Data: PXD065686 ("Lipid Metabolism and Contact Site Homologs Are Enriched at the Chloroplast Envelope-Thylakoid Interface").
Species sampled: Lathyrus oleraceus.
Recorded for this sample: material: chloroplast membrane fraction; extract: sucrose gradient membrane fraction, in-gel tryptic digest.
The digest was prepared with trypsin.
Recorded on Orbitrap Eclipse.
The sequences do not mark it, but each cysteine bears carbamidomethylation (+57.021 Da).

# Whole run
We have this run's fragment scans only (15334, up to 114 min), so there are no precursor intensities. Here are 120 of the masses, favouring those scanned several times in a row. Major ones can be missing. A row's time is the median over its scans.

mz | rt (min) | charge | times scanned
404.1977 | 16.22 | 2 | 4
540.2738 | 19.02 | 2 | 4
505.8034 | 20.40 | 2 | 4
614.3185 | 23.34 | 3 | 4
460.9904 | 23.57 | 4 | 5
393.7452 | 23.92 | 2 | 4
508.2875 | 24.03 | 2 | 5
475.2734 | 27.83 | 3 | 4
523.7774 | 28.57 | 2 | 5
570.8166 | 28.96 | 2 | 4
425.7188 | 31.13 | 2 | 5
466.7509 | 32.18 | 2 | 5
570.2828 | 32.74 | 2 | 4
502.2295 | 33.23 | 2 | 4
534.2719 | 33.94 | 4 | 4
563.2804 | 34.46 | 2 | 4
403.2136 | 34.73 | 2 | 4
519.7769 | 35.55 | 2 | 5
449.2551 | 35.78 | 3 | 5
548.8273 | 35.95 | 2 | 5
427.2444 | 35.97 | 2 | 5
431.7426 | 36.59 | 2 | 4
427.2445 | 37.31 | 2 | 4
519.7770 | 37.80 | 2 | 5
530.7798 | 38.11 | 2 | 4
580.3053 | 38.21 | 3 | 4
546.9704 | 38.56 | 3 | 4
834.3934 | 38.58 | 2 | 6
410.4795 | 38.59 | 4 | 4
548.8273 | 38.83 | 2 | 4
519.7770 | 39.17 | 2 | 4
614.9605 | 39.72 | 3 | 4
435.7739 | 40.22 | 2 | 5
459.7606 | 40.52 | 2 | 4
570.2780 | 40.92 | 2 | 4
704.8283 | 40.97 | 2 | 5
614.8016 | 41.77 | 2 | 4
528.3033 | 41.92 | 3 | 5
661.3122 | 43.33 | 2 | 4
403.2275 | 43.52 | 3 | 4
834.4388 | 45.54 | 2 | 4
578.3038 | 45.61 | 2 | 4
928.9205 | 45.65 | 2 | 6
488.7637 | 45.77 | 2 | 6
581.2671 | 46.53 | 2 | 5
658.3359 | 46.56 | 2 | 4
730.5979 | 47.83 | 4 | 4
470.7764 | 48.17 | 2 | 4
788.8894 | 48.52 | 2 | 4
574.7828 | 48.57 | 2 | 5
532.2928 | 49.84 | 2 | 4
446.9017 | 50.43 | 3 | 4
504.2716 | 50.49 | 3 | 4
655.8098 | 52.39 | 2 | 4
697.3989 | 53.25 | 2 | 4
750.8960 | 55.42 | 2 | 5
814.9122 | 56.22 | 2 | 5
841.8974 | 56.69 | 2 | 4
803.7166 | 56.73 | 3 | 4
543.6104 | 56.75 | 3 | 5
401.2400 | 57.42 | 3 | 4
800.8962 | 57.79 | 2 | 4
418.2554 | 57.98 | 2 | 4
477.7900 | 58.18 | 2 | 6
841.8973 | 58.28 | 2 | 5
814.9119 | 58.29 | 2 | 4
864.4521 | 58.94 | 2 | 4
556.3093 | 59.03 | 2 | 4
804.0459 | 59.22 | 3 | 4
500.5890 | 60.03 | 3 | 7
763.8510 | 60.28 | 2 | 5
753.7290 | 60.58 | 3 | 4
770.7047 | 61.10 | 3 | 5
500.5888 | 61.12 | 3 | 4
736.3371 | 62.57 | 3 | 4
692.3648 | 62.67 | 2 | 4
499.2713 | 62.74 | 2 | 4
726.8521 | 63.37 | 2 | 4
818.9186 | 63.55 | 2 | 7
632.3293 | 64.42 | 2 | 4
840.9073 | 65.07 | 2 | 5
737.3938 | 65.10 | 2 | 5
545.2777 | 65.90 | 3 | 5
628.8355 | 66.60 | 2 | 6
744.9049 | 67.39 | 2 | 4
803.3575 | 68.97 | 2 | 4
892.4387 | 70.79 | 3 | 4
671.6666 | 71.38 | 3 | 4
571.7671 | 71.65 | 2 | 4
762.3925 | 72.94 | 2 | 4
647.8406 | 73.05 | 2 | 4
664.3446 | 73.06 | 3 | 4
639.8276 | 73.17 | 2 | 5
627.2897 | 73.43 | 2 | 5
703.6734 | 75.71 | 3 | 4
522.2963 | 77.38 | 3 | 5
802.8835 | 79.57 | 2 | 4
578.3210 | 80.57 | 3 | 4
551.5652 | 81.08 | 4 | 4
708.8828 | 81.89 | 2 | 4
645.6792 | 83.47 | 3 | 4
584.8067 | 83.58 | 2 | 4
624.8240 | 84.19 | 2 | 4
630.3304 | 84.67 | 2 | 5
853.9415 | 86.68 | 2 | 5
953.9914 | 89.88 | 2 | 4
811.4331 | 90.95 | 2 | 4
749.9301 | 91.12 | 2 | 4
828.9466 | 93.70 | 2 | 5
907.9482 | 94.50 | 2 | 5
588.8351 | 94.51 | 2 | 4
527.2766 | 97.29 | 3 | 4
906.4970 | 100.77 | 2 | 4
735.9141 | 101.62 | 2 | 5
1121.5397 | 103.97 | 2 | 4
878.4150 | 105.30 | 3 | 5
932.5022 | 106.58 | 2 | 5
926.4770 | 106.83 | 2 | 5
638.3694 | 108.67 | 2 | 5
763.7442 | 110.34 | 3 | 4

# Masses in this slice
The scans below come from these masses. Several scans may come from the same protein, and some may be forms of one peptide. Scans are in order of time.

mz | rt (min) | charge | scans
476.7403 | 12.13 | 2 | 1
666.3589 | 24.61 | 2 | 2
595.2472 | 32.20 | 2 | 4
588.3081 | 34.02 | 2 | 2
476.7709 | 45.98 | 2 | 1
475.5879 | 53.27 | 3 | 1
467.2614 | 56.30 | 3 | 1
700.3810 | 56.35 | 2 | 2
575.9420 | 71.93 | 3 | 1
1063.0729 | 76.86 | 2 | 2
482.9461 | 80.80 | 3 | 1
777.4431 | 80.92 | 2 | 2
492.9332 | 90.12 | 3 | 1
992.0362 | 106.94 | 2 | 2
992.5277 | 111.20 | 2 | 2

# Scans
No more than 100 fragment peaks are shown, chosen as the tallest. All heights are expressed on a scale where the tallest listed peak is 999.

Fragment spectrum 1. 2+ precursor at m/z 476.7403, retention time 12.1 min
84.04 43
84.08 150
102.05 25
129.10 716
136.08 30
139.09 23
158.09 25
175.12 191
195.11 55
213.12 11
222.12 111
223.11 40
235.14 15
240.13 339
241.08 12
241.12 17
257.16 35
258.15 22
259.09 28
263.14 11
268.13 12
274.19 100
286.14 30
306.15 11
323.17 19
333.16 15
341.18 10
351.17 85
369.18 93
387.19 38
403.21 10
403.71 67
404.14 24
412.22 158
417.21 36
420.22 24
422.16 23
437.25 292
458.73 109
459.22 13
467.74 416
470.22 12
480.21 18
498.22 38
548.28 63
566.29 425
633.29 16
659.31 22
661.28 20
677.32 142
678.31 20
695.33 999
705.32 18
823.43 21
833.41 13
Sequence: EKEEYVR
Conf.: 0.99
From: Chaperone protein ClpC, chloroplastic (P35100)
Labelled peaks:
m/z 84.04: imm. E-H2O
m/z 84.08: imm. K-NH3
m/z 102.05: a1
m/z 136.08: imm. Y
m/z 158.09: y1-NH3
m/z 175.12: y1
m/z 235.14: int YV-CO
m/z 240.13: b2-H2O
m/z 241.08: int EE-H2O
m/z 241.12: b2-NH3
m/z 257.16: y2-NH3
m/z 258.15: b2
m/z 259.09: int EE
m/z 263.14: int YV
m/z 274.19: y2
m/z 369.18: b3-H2O
m/z 387.19: b3
m/z 403.71: y6-NH3++
m/z 404.14: int EEY-H2O
m/z 412.22: y6++
m/z 420.22: y3-NH3
m/z 422.16: int EEY
m/z 437.25: y3
m/z 467.74: p-H2O++
m/z 498.22: b4-H2O
m/z 548.28: y4-H2O
m/z 566.29: y4
m/z 661.28: b5-H2O
m/z 677.32: y5-H2O
m/z 678.31: y5-NH3
m/z 695.33: y5
m/z 823.43: y6

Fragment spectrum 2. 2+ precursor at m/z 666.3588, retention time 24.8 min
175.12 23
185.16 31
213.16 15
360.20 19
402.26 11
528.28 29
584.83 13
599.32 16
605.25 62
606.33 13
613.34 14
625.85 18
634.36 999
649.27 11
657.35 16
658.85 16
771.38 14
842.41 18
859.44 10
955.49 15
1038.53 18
Sequence: VIM[+15.9949]LAQEEARR
Conf.: 0.90
From: Chaperone protein ClpC, chloroplastic (P35100)
Labelled peaks:
m/z 175.12: y1
m/z 185.16: a2
m/z 213.16: b2
m/z 360.20: b3
m/z 402.26: y3
m/z 634.36: p-CH4SO++
m/z 657.35: p-H2O++
m/z 771.38: y6-NH3
m/z 842.41: y7-NH3
m/z 859.44: y7
m/z 955.49: y8-NH3

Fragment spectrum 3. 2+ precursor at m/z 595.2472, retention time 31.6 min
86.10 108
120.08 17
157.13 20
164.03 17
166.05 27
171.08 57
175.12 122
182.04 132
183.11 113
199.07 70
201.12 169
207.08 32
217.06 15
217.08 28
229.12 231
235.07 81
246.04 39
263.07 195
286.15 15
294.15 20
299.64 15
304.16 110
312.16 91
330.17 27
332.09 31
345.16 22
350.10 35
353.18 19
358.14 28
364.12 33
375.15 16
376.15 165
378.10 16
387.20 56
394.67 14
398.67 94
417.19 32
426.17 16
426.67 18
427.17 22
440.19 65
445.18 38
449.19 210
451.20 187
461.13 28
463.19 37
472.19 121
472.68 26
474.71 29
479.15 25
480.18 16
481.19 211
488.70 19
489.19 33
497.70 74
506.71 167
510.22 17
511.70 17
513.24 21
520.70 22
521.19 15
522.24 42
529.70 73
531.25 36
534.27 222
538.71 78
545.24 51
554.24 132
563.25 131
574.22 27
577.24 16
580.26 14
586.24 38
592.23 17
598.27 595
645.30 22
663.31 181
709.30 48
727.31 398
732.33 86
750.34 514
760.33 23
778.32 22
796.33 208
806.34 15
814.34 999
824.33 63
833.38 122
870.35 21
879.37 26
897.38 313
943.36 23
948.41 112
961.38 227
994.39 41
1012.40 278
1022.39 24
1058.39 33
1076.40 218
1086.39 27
Sequence: LDM[+15.9949]SEFM[+15.9949]ER
Conf.: 0.99
From: Chaperone protein ClpC, chloroplastic (P35100)
Labelled peaks:
m/z 86.10: imm. L/I
m/z 120.08: imm. F
m/z 175.12: y1
m/z 199.07: int SE-H2O
m/z 201.12: a2
m/z 207.08: int M[+15.9949]S-CO
m/z 217.06: int M[+15.9949]S-H2O
m/z 217.08: int SE
m/z 229.12: b2
m/z 235.07: int M[+15.9949]S
m/z 263.07: int DM[+15.9949]
m/z 286.15: y2-H2O
m/z 299.64: y4++
m/z 304.16: y2
m/z 312.16: b3-CH4SO
m/z 332.09: int DM[+15.9949]S-H2O
m/z 350.10: int DM[+15.9949]S
m/z 358.14: b3-H2O
m/z 364.12: int M[+15.9949]SE
m/z 376.15: b3
m/z 387.20: y3-CH4SO
m/z 398.67: y6-H2O++
m/z 445.18: b4-H2O
m/z 449.19: y7-CH4SO++
m/z 451.20: y3
m/z 463.19: b4
m/z 472.19: y7-H2O++
m/z 472.68: y7-NH3++
m/z 479.15: int DM[+15.9949]SE
m/z 481.19: y7++
m/z 506.71: y8-CH4SO++
m/z 529.70: y8-H2O++
m/z 534.27: y4-CH4SO
m/z 538.71: y8++
m/z 563.25: p-CH4SO++
m/z 574.22: b5-H2O
m/z 580.26: y4-H2O
m/z 586.24: p-H2O++
m/z 592.23: b5
m/z 598.27: y4
m/z 663.31: y5-CH4SO
m/z 709.30: y5-H2O
m/z 727.31: y5
m/z 750.34: y6-CH4SO
m/z 796.33: y6-H2O
m/z 814.34: y6
m/z 897.38: y7-CH4SO
m/z 943.36: y7-H2O
m/z 961.38: y7
m/z 1012.40: y8-CH4SO
m/z 1058.39: y8-H2O
m/z 1076.40: y8

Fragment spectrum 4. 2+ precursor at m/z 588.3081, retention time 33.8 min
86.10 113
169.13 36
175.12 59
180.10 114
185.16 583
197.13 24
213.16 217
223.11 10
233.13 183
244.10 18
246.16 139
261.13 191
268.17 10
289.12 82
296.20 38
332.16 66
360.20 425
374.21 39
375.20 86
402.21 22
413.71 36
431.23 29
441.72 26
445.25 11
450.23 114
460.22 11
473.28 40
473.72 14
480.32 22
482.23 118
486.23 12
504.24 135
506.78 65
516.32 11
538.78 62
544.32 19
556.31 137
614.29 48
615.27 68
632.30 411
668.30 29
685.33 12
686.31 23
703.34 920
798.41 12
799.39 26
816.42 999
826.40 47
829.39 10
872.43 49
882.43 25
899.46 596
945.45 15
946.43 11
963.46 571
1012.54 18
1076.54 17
Relative to scan 2, this peptide measures about 156.10 Da lighter. Recurring here: that scan's b2, b3 and y1. Moved by the same mass: scan 2's y3 to 246.16 (y2 here), y7 to 703.34 (y6 here).
Sequence: VIM[+15.9949]LAQEEAR
Conf.: 0.99
From: Chaperone protein ClpC, chloroplastic (P35100)
Labelled peaks:
m/z 86.10: imm. L/I
m/z 175.12: y1
m/z 185.16: a2
m/z 213.16: b2
m/z 233.13: int IM[+15.9949]-CO
m/z 246.16: y2
m/z 261.13: int IM[+15.9949]
m/z 296.20: b3-CH4SO
m/z 332.16: int M[+15.9949]LA
m/z 360.20: b3
m/z 374.21: int IM[+15.9949]L
m/z 375.20: y3
m/z 445.25: int IM[+15.9949]LA
m/z 450.23: y8-CH4SO++
m/z 460.22: int M[+15.9949]LAQ
m/z 473.28: b4
m/z 473.72: y8-NH3++
m/z 480.32: b5-CH4SO
m/z 482.23: y8++
m/z 486.23: y4-H2O
m/z 504.24: y4
m/z 506.78: y9-CH4SO++
m/z 516.32: a5
m/z 538.78: y9++
m/z 544.32: b5
m/z 556.31: p-CH4SO++
m/z 614.29: y5-H2O
m/z 615.27: y5-NH3
m/z 632.30: y5
m/z 685.33: y6-H2O
m/z 686.31: y6-NH3
m/z 703.34: y6
m/z 798.41: y7-H2O
m/z 799.39: y7-NH3
m/z 816.42: y7
m/z 899.46: y8-CH4SO
m/z 945.45: y8-H2O
m/z 946.43: y8-NH3
m/z 963.46: y8
m/z 1012.54: y9-CH4SO
m/z 1076.54: y9

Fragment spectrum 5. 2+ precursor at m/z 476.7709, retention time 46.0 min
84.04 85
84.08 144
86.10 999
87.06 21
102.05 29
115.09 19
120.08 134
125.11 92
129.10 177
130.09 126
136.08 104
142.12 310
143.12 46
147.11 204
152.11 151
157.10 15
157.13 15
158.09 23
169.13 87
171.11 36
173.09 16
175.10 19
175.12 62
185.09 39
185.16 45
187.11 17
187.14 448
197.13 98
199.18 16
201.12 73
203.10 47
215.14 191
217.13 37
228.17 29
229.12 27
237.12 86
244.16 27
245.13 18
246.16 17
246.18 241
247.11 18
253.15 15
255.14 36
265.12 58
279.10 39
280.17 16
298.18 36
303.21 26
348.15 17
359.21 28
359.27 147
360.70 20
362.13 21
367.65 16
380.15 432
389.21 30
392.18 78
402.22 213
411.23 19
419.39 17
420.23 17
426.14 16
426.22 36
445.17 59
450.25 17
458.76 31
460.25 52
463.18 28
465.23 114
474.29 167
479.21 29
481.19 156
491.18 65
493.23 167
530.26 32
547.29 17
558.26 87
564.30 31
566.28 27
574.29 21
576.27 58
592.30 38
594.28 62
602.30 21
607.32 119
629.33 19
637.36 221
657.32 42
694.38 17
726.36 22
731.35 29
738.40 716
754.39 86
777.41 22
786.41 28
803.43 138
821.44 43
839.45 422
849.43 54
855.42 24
Sequence: LTTYDIVK
Conf.: 0.99
From: Uncharacterized protein (KIW84_076701, A0A9D4W0K0)
Labelled peaks:
m/z 84.08: imm. K-NH3
m/z 86.10: imm. L/I
m/z 129.10: y1-H2O
m/z 130.09: y1-NH3
m/z 136.08: imm. Y
m/z 147.11: y1
m/z 185.09: int TT-H2O
m/z 187.14: a2
m/z 197.13: b2-H2O
m/z 201.12: int DI-CO
m/z 203.10: int TT
m/z 215.14: b2
m/z 228.17: y2-H2O
m/z 229.12: int DI
m/z 237.12: int TY-CO
m/z 246.18: y2
m/z 247.11: int TY-H2O
m/z 265.12: int TY
m/z 279.10: int YD
m/z 298.18: b3-H2O
m/z 359.27: y3
m/z 360.70: y6-H2O++
m/z 362.13: int TYD-H2O
m/z 380.15: int TYD
m/z 392.18: int YDI
m/z 411.23: y7-H2O++
m/z 420.23: y7++
m/z 474.29: y4
m/z 481.19: int TTYD
m/z 493.23: int TYDI
m/z 566.28: a5
m/z 576.27: b5-H2O
m/z 594.28: b5
m/z 637.36: y5
m/z 738.40: y6
m/z 821.44: y7-H2O
m/z 839.45: y7

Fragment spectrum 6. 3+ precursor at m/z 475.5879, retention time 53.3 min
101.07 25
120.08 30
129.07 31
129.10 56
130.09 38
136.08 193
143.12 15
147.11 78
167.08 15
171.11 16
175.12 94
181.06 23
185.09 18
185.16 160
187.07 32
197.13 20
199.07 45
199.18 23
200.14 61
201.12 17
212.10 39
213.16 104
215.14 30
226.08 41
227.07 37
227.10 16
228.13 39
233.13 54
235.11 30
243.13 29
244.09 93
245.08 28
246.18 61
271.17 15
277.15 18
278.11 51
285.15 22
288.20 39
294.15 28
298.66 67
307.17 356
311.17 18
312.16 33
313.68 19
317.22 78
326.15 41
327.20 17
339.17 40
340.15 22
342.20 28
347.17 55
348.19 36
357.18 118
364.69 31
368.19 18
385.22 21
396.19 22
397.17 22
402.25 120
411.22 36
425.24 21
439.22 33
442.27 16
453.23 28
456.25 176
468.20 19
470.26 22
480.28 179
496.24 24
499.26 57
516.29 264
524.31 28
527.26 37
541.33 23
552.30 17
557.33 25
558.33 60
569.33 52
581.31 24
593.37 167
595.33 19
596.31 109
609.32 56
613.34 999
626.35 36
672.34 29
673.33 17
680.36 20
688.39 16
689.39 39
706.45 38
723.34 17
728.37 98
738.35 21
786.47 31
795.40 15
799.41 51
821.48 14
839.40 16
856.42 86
Sequence: VLENLGADPNNIR
Conf.: 0.99
From: a variant or close relative of Chaperone protein ClpC, chloroplastic (P35100)
Labelled peaks:
m/z 101.07: int GA-CO
m/z 129.07: int GA
m/z 143.12: int LG-CO
m/z 171.11: int LG
m/z 175.12: y1
m/z 185.16: a2
m/z 187.07: int AD
m/z 200.14: int NL-CO
m/z 212.10: int PN
m/z 213.16: b2
m/z 215.14: int LE-CO
m/z 226.08: int EN-H2O
m/z 228.13: int NL
m/z 243.13: int LE
m/z 244.09: int EN
m/z 271.17: y2-NH3
m/z 285.15: int NLG
m/z 288.20: y2
m/z 298.66: y5-NH3++
m/z 307.17: y5++
m/z 326.15: int PNN
m/z 339.17: int LEN-H2O
m/z 342.20: b3
m/z 357.18: int LEN
m/z 364.69: y6++
m/z 385.22: y3-NH3
m/z 402.25: y3
m/z 456.25: b4
m/z 470.26: int LENL
m/z 499.26: y4-NH3
m/z 516.29: y4
m/z 541.33: a5
m/z 552.30: b5-NH3
m/z 569.33: b5
m/z 596.31: y5-NH3
m/z 609.32: b6-NH3
m/z 613.34: y5
m/z 626.35: b6
m/z 680.36: b7-NH3
m/z 728.37: y6
m/z 799.41: y7
m/z 839.40: y8-NH3
m/z 856.42: y8
Further peaks fit a co-eluting peptide: EDILYAVK [z=2] - y1 147.11, b2 245.08, y2 246.18, y3 317.22, y4 480.28, y5 593.37, y6 706.45, y7 821.48

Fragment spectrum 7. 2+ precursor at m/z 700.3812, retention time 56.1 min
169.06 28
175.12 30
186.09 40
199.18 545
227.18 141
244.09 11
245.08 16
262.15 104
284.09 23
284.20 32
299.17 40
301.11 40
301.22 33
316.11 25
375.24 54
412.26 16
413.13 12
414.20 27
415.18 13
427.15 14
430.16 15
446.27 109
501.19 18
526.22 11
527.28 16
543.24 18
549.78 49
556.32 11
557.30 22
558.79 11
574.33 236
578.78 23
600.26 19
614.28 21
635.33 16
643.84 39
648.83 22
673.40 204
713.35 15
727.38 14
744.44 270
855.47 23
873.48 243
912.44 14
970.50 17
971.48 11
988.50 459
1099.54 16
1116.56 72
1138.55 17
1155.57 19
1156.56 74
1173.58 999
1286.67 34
Sequence: IIGQDEAVQAISR
Conf.: 0.99
From: Chaperone protein ClpC, chloroplastic (P35100)
Labelled peaks:
m/z 175.12: y1
m/z 186.09: int GQ
m/z 199.18: a2
m/z 227.18: b2
m/z 244.09: int QD
m/z 245.08: int DE
m/z 262.15: y2
m/z 284.20: b3
m/z 299.17: int IGQ
m/z 301.11: int GQD
m/z 316.11: int DEA
m/z 375.24: y3
m/z 412.26: b4
m/z 414.20: int IGQD
m/z 415.18: int DEAV
m/z 430.16: int GQDE
m/z 446.27: y4
m/z 527.28: b5
m/z 549.78: y10-H2O++
m/z 556.32: y5-H2O
m/z 557.30: y5-NH3
m/z 558.79: y10++
m/z 574.33: y5
m/z 578.78: y11-NH3++
m/z 635.33: y12-NH3++
m/z 643.84: y12++
m/z 673.40: y6
m/z 744.44: y7
m/z 855.47: y8-H2O
m/z 873.48: y8
m/z 970.50: y9-H2O
m/z 971.48: y9-NH3
m/z 988.50: y9
m/z 1099.54: y10-NH3
m/z 1116.56: y10
m/z 1155.57: y11-H2O
m/z 1156.56: y11-NH3
m/z 1173.58: y11
m/z 1286.67: y12

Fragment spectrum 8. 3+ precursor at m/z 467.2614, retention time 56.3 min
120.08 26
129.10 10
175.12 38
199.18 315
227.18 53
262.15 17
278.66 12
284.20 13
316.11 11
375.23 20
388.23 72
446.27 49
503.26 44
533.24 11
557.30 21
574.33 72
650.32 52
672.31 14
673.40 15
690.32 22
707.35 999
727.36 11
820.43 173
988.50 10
Same neutral mass as scan 7, at another charge and at about the same time. Recurring here: scan 7's b3, y1, y2, y3, y4, y5, y6 and y9.
Sequence: IIGQDEAVQAISR
Conf.: 0.90
From: Chaperone protein ClpC, chloroplastic (P35100)
Labelled peaks:
m/z 175.12: y1
m/z 199.18: a2
m/z 227.18: b2
m/z 262.15: y2
m/z 278.66: y5-H2O++
m/z 284.20: b3
m/z 316.11: int DEA
m/z 375.23: y3
m/z 446.27: y4
m/z 557.30: y5-NH3
m/z 574.33: y5
m/z 673.40: y6
m/z 727.36: b7
m/z 988.50: y9

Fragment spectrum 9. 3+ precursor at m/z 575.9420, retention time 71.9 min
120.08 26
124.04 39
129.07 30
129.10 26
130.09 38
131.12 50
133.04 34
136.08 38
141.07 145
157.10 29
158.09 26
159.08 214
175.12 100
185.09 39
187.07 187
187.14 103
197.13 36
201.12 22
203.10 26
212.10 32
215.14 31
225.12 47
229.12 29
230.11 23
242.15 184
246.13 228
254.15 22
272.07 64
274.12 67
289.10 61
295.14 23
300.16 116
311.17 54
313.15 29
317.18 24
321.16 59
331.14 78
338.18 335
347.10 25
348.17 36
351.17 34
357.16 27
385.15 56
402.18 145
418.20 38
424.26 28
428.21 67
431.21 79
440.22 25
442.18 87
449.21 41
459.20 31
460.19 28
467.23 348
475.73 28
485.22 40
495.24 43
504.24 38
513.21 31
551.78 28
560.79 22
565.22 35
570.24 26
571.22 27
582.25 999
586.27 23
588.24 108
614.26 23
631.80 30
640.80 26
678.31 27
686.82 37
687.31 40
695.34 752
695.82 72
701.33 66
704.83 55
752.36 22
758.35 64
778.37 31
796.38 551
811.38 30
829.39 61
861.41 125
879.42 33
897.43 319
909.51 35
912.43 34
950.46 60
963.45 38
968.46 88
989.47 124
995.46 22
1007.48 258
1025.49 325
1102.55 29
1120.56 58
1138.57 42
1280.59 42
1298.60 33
Sequence: GELQCIGATTLDEYR
Conf.: 0.99
From: Chaperone protein ClpC, chloroplastic (P35100)
Labelled peaks:
m/z 129.07: int GA
m/z 133.04: imm. C(cam)
m/z 136.08: imm. Y
m/z 158.09: y1-NH3
m/z 159.08: a2
m/z 175.12: y1
m/z 185.09: int TT-H2O
m/z 187.07: b2
m/z 187.14: int TL-CO
m/z 197.13: int TL-H2O
m/z 201.12: int LD-CO
m/z 203.10: int TT
m/z 212.10: int GAT-H2O
m/z 215.14: int TL
m/z 229.12: int LD
m/z 230.11: int GAT
m/z 242.15: int LQ
m/z 246.13: int CI-CO
m/z 274.12: int CI
m/z 289.10: int QC
m/z 300.16: b3
m/z 321.16: y2-NH3
m/z 331.14: int CIG
m/z 338.18: y2
m/z 348.17: y5++
m/z 402.18: int LQC
m/z 428.21: b4
m/z 440.22: y7-H2O++
m/z 449.21: y7++
m/z 459.20: int QCIG
m/z 467.23: y3
m/z 475.73: y8-H2O++
m/z 504.24: y9-H2O++
m/z 560.79: y10-H2O++
m/z 565.22: y4-NH3
m/z 570.24: b5-H2O
m/z 571.22: b5-NH3
m/z 582.25: y4
m/z 588.24: b5
m/z 640.80: y11-H2O++
m/z 678.31: y5-NH3
m/z 695.34: y5
m/z 701.33: b6
m/z 704.83: y12-H2O++
m/z 758.35: b7
m/z 778.37: y6-H2O
m/z 796.38: y6
m/z 811.38: b8-H2O
m/z 829.39: b8
m/z 879.42: y7-H2O
m/z 897.43: y7
m/z 912.43: b9-H2O
m/z 950.46: y8-H2O
m/z 968.46: y8
m/z 1007.48: y9-H2O
m/z 1025.49: y9
m/z 1120.56: y10-H2O
m/z 1138.57: y10
m/z 1280.59: y11-H2O
m/z 1298.60: y11

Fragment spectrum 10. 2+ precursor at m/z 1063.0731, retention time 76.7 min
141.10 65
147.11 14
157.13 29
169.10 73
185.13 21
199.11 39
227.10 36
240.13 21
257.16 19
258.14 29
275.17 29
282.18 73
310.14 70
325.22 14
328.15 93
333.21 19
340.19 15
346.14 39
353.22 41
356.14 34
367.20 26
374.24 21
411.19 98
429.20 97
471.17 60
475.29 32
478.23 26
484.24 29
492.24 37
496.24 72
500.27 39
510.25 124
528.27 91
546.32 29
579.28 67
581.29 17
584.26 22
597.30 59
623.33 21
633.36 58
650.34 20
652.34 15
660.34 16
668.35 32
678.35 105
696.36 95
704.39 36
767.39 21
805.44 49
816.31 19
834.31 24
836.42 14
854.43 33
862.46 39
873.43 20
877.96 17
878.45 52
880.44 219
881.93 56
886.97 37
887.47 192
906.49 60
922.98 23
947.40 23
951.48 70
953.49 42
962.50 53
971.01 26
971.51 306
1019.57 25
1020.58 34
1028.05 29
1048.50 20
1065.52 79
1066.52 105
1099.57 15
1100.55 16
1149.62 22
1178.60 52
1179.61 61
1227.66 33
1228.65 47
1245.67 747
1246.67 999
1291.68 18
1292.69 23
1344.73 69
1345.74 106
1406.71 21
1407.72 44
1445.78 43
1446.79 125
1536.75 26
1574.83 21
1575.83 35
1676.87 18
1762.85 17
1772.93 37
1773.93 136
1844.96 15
Sequence: unassigned

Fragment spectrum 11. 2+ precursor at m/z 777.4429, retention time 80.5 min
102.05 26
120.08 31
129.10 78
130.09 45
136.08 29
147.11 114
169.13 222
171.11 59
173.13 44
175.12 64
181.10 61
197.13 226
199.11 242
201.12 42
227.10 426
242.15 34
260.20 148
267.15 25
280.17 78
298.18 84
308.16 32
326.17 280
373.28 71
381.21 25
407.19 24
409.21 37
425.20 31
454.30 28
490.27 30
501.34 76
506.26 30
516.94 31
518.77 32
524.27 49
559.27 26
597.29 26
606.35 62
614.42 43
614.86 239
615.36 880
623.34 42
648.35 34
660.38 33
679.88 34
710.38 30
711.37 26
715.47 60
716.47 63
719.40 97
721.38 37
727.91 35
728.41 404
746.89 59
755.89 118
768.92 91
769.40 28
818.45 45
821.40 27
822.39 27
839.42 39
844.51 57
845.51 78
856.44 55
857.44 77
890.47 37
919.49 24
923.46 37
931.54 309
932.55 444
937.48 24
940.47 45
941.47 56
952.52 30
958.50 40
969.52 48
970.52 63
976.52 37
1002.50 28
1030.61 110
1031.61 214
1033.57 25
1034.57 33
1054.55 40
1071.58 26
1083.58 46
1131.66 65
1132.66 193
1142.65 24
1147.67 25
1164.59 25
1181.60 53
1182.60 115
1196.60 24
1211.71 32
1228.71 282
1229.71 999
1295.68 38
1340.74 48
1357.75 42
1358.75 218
Sequence: VPEPTVSETIQILK
Conf.: 0.99
From: a variant or close relative of Chaperone protein ClpC, chloroplastic (P35100)
Labelled peaks:
m/z 102.05: imm. E
m/z 129.10: y1-H2O
m/z 130.09: y1-NH3
m/z 147.11: y1
m/z 169.13: a2
m/z 197.13: b2
m/z 260.20: y2
m/z 298.18: a3
m/z 308.16: b3-H2O
m/z 326.17: b3
m/z 373.28: y3
m/z 425.20: int PEPT
m/z 501.34: y4
m/z 506.26: b5-H2O
m/z 524.27: b5
m/z 606.35: y11-NH3++
m/z 614.42: y5
m/z 614.86: y11++
m/z 623.34: b6
m/z 710.38: b7
m/z 715.47: y6
m/z 719.40: y13-NH3++
m/z 727.91: y13++
m/z 768.92: p-NH3++
m/z 821.40: b8-H2O
m/z 839.42: b8
m/z 844.51: y7
m/z 931.54: y8
m/z 940.47: b9
m/z 1030.61: y9
m/z 1131.66: y10
m/z 1181.60: b11
m/z 1228.71: y11
m/z 1340.74: y12-NH3
m/z 1357.75: y12

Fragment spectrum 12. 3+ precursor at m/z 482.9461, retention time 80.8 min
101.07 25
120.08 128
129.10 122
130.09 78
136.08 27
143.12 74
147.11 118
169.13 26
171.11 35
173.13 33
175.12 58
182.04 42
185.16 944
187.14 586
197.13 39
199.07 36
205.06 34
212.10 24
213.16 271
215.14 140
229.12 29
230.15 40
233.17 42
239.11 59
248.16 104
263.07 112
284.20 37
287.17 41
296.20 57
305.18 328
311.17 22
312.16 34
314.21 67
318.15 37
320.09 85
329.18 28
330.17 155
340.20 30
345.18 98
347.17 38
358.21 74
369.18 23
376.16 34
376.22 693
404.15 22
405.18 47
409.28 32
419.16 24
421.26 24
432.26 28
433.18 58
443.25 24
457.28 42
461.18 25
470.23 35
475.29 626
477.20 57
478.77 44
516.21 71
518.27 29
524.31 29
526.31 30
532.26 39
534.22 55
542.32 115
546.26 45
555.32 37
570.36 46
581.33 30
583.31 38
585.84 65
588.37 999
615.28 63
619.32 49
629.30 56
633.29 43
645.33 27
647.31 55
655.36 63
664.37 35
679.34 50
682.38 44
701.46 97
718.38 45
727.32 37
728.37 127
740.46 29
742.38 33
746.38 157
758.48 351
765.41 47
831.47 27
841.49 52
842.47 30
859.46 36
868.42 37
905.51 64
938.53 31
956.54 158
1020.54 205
Sequence: VITLDM[+15.9949]GLLVAGTK
Conf.: 0.99
From: Chaperone protein ClpC, chloroplastic (P35100)
Labelled peaks:
m/z 129.10: y1-H2O
m/z 130.09: y1-NH3
m/z 143.12: int GL-CO
m/z 147.11: y1
m/z 171.11: int GL
m/z 185.16: a2
m/z 187.14: int IT-CO
m/z 197.13: int IT-H2O
m/z 205.06: int M[+15.9949]G
m/z 213.16: b2
m/z 215.14: int IT
m/z 229.12: int LD
m/z 230.15: y2-H2O
m/z 248.16: y2
m/z 263.07: int DM[+15.9949]
m/z 284.20: int GLL
m/z 287.17: y3-H2O
m/z 296.20: b3-H2O
m/z 305.18: y3
m/z 312.16: int TLD-H2O
m/z 314.21: b3
m/z 318.15: int M[+15.9949]GL
m/z 320.09: int DM[+15.9949]G
m/z 329.18: int VAGT
m/z 330.17: int TLD
m/z 358.21: y4-H2O
m/z 376.22: y4
m/z 409.28: b4-H2O
m/z 433.18: int LDM[+15.9949]G
m/z 443.25: int ITLD
m/z 457.28: y5-H2O
m/z 475.29: y5
m/z 477.20: int TLDM[+15.9949]
m/z 524.31: b5-H2O
m/z 542.32: b5
m/z 570.36: y6-H2O
m/z 588.37: y6
m/z 682.38: b7-CH4SO
m/z 701.46: y7
m/z 718.38: a7
m/z 728.37: b7-H2O
m/z 740.46: y8-H2O
m/z 746.38: b7
m/z 758.48: y8
m/z 831.47: a8
m/z 859.46: b8
m/z 905.51: y9
m/z 956.54: y10-CH4SO
m/z 1020.54: y10

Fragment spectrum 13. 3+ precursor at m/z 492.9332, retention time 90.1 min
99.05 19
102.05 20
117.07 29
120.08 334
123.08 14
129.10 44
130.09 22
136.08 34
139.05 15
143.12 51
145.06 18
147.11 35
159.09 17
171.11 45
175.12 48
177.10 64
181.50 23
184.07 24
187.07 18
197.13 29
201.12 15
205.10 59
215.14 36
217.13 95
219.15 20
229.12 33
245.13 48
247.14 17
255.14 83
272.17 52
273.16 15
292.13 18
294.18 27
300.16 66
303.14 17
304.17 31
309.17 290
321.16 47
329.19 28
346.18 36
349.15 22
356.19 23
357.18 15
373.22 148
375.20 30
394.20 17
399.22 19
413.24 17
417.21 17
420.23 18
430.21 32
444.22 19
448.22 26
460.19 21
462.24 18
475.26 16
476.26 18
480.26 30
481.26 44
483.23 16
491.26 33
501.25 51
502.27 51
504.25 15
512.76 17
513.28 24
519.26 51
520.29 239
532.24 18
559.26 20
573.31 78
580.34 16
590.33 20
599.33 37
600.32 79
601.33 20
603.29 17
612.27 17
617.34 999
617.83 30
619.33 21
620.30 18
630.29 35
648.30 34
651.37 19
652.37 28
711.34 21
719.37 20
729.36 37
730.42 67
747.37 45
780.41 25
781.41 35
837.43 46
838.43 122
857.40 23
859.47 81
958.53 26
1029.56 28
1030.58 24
Sequence: GSGFVAVEIPFTPR
Conf.: 0.99
From: Chaperone protein ClpC, chloroplastic (P35100)
Labelled peaks:
m/z 102.05: imm. E
m/z 117.07: a2
m/z 120.08: imm. F
m/z 143.12: int VA-CO
m/z 145.06: b2
m/z 171.11: int VA
m/z 175.12: y1
m/z 177.10: int GF-CO
m/z 184.07: b3-H2O
m/z 201.12: int VE-CO
m/z 205.10: int GF
m/z 217.13: int PF-CO
m/z 219.15: int FV-CO
m/z 229.12: int VE
m/z 245.13: int PF
m/z 247.14: int FV
m/z 255.14: y2-NH3
m/z 272.17: y2
m/z 292.13: int SGF
m/z 304.17: int GFV
m/z 309.17: y5++
m/z 321.16: a4
m/z 346.18: int PFT
m/z 349.15: b4
m/z 356.19: y3-NH3
m/z 373.22: y3
m/z 375.20: int GFVA
m/z 399.22: int VAVE
m/z 413.24: int AVEI
m/z 430.21: b5-H2O
m/z 448.22: b5
m/z 491.26: a6
m/z 501.25: b6-H2O
m/z 502.27: y4-H2O
m/z 519.26: b6
m/z 520.29: y4
m/z 599.33: y5-H2O
m/z 600.32: b7-H2O
m/z 617.34: y5
m/z 719.37: a8
m/z 729.36: b8-H2O
m/z 730.42: y6
m/z 747.37: b8
m/z 859.47: y7
m/z 958.53: y8

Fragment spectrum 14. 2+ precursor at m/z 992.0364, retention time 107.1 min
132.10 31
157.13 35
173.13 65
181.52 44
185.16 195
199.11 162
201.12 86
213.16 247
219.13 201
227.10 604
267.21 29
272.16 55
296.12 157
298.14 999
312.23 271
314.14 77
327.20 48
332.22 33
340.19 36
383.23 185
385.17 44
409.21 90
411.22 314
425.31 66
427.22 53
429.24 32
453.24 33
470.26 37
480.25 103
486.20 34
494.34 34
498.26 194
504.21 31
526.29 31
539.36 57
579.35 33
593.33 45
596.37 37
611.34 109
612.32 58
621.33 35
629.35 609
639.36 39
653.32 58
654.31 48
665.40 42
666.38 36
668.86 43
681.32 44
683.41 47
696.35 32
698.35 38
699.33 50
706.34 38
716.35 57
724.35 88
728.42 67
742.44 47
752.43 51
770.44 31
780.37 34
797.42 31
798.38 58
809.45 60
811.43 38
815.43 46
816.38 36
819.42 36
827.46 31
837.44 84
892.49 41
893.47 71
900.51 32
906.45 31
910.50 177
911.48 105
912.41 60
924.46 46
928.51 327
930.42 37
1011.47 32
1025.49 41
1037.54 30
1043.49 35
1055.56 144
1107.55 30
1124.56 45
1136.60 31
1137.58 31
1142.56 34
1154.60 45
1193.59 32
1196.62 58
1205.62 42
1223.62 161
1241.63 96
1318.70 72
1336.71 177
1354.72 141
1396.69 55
Sequence: VIVLNGSSGTPESLPEALSI
Conf.: 0.99
From: Chaperone protein ClpC, chloroplastic (P35100)
Labelled peaks:
m/z 132.10: y1
m/z 185.16: a2
m/z 199.11: int TP
m/z 201.12: y2-H2O
m/z 213.16: b2
m/z 219.13: y2
m/z 227.10: int PE
m/z 272.16: int ALS
m/z 296.12: int PES-H2O
m/z 298.14: int PEA
m/z 312.23: b3
m/z 314.14: int PES
m/z 327.20: int VLN
m/z 332.22: y3
m/z 340.19: int LPE
m/z 385.17: int GTPE
m/z 411.22: int LPEA
m/z 425.31: b4
m/z 427.22: int PESL
m/z 498.26: int PEALS
m/z 539.36: b5
m/z 579.35: b6-NH3
m/z 596.37: b6
m/z 611.34: y6-H2O
m/z 629.35: y6
m/z 665.40: b7-H2O
m/z 666.38: b7-NH3
m/z 683.41: b7
m/z 742.44: y7
m/z 752.43: b8-H2O
m/z 770.44: b8
m/z 809.45: b9-H2O
m/z 827.46: b9
m/z 900.51: a10
m/z 910.50: b10-H2O
m/z 911.48: b10-NH3
m/z 928.51: b10
m/z 1037.54: y10-H2O
m/z 1055.56: y10
m/z 1136.60: b12-H2O
m/z 1137.58: b12-NH3
m/z 1154.60: b12
m/z 1223.62: b13-H2O
m/z 1241.63: b13
m/z 1336.71: b14-H2O
m/z 1354.72: b14

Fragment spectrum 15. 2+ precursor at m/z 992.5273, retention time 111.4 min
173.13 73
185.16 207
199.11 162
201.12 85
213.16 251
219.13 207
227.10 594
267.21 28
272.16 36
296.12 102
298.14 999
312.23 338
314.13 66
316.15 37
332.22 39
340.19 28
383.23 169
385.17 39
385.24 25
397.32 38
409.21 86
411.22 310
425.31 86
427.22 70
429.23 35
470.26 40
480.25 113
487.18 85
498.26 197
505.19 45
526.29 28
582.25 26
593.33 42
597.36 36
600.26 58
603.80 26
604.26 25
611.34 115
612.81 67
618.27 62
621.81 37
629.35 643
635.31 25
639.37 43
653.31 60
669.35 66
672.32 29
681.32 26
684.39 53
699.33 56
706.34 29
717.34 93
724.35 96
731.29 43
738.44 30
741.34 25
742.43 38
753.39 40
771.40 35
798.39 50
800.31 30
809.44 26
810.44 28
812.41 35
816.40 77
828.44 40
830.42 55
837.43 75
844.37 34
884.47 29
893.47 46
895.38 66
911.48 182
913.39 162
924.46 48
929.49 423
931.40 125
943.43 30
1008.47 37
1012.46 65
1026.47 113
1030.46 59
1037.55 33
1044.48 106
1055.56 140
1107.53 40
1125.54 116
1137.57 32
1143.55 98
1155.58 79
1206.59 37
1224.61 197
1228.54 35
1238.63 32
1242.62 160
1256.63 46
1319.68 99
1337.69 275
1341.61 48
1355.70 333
Compared with scan 14, the neutral mass is about 0.98 Da heavier. Shared peaks include that scan's b2, b3, b4, y2, y3, y6, y7 and y10. Moved by the same mass: that scan's b6 to 597.36, b7 to 684.39, b9 to 828.44, b10 to 929.49, b12 to 1155.58.
Sequence: VIVLN[+0.9840]GSSGTPESLPEALSI
Conf.: 0.98
From: Chaperone protein ClpC, chloroplastic (P35100)
Labelled peaks:
m/z 185.16: a2
m/z 201.12: y2-H2O
m/z 213.16: b2
m/z 219.13: y2
m/z 272.16: int ALS
m/z 296.12: int PES-H2O
m/z 298.14: int PEA
m/z 312.23: b3
m/z 314.13: int PES
m/z 332.22: y3
m/z 340.19: int LPE
m/z 385.17: int GTPE
m/z 385.24: y4-H2O
m/z 397.32: a4
m/z 411.22: int LPEA
m/z 425.31: b4
m/z 427.22: int PESL
m/z 498.26: int PEALS
m/z 597.36: b6
m/z 611.34: y6-H2O
m/z 629.35: y6
m/z 653.31: int PESLPE
m/z 684.39: b7
m/z 742.43: y7
m/z 810.44: b9-H2O
m/z 828.44: b9
m/z 911.48: b10-H2O
m/z 929.49: b10
m/z 1037.55: y10-H2O
m/z 1055.56: y10
m/z 1137.57: b12-H2O
m/z 1155.58: b12
m/z 1224.61: b13-H2O
m/z 1242.62: b13
m/z 1337.69: b14-H2O
m/z 1355.70: b14

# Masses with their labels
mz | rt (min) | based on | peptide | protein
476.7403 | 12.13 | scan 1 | EKEEYVR | Chaperone protein ClpC, chloroplastic (P35100)
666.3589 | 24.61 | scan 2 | VIM[+15.9949]LAQEEARR | Chaperone protein ClpC, chloroplastic (P35100)
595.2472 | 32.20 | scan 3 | LDM[+15.9949]SEFM[+15.9949]ER | Chaperone protein ClpC, chloroplastic (P35100)
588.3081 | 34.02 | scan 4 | VIM[+15.9949]LAQEEAR | Chaperone protein ClpC, chloroplastic (P35100)
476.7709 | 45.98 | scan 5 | LTTYDIVK | Uncharacterized protein (A0A9D4W0K0)
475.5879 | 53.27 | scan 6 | VLENLGADPNNIR | a variant or close relative of Chaperone protein ClpC, chloroplastic (P35100)
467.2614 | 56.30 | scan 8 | IIGQDEAVQAISR | Chaperone protein ClpC, chloroplastic (P35100)
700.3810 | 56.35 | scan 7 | IIGQDEAVQAISR | Chaperone protein ClpC, chloroplastic (P35100)
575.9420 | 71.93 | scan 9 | GELQCIGATTLDEYR | Chaperone protein ClpC, chloroplastic (P35100)
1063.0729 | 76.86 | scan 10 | no label | -
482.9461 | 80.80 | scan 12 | VITLDM[+15.9949]GLLVAGTK | Chaperone protein ClpC, chloroplastic (P35100)
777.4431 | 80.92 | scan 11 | VPEPTVSETIQILK | a variant or close relative of Chaperone protein ClpC, chloroplastic (P35100)
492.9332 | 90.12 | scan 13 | GSGFVAVEIPFTPR | Chaperone protein ClpC, chloroplastic (P35100)
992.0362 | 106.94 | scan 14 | VIVLNGSSGTPESLPEALSI | Chaperone protein ClpC, chloroplastic (P35100)
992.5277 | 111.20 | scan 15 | VIVLN[+0.9840]GSSGTPESLPEALSI | Chaperone protein ClpC, chloroplastic (P35100)

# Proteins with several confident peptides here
- Scans 1, 2, 3, 4, 6, 7, 8, 9, 11, 12, 13, 14 and 15: 11 peptides of Chaperone protein ClpC, chloroplastic (P35100) or of its close relatives.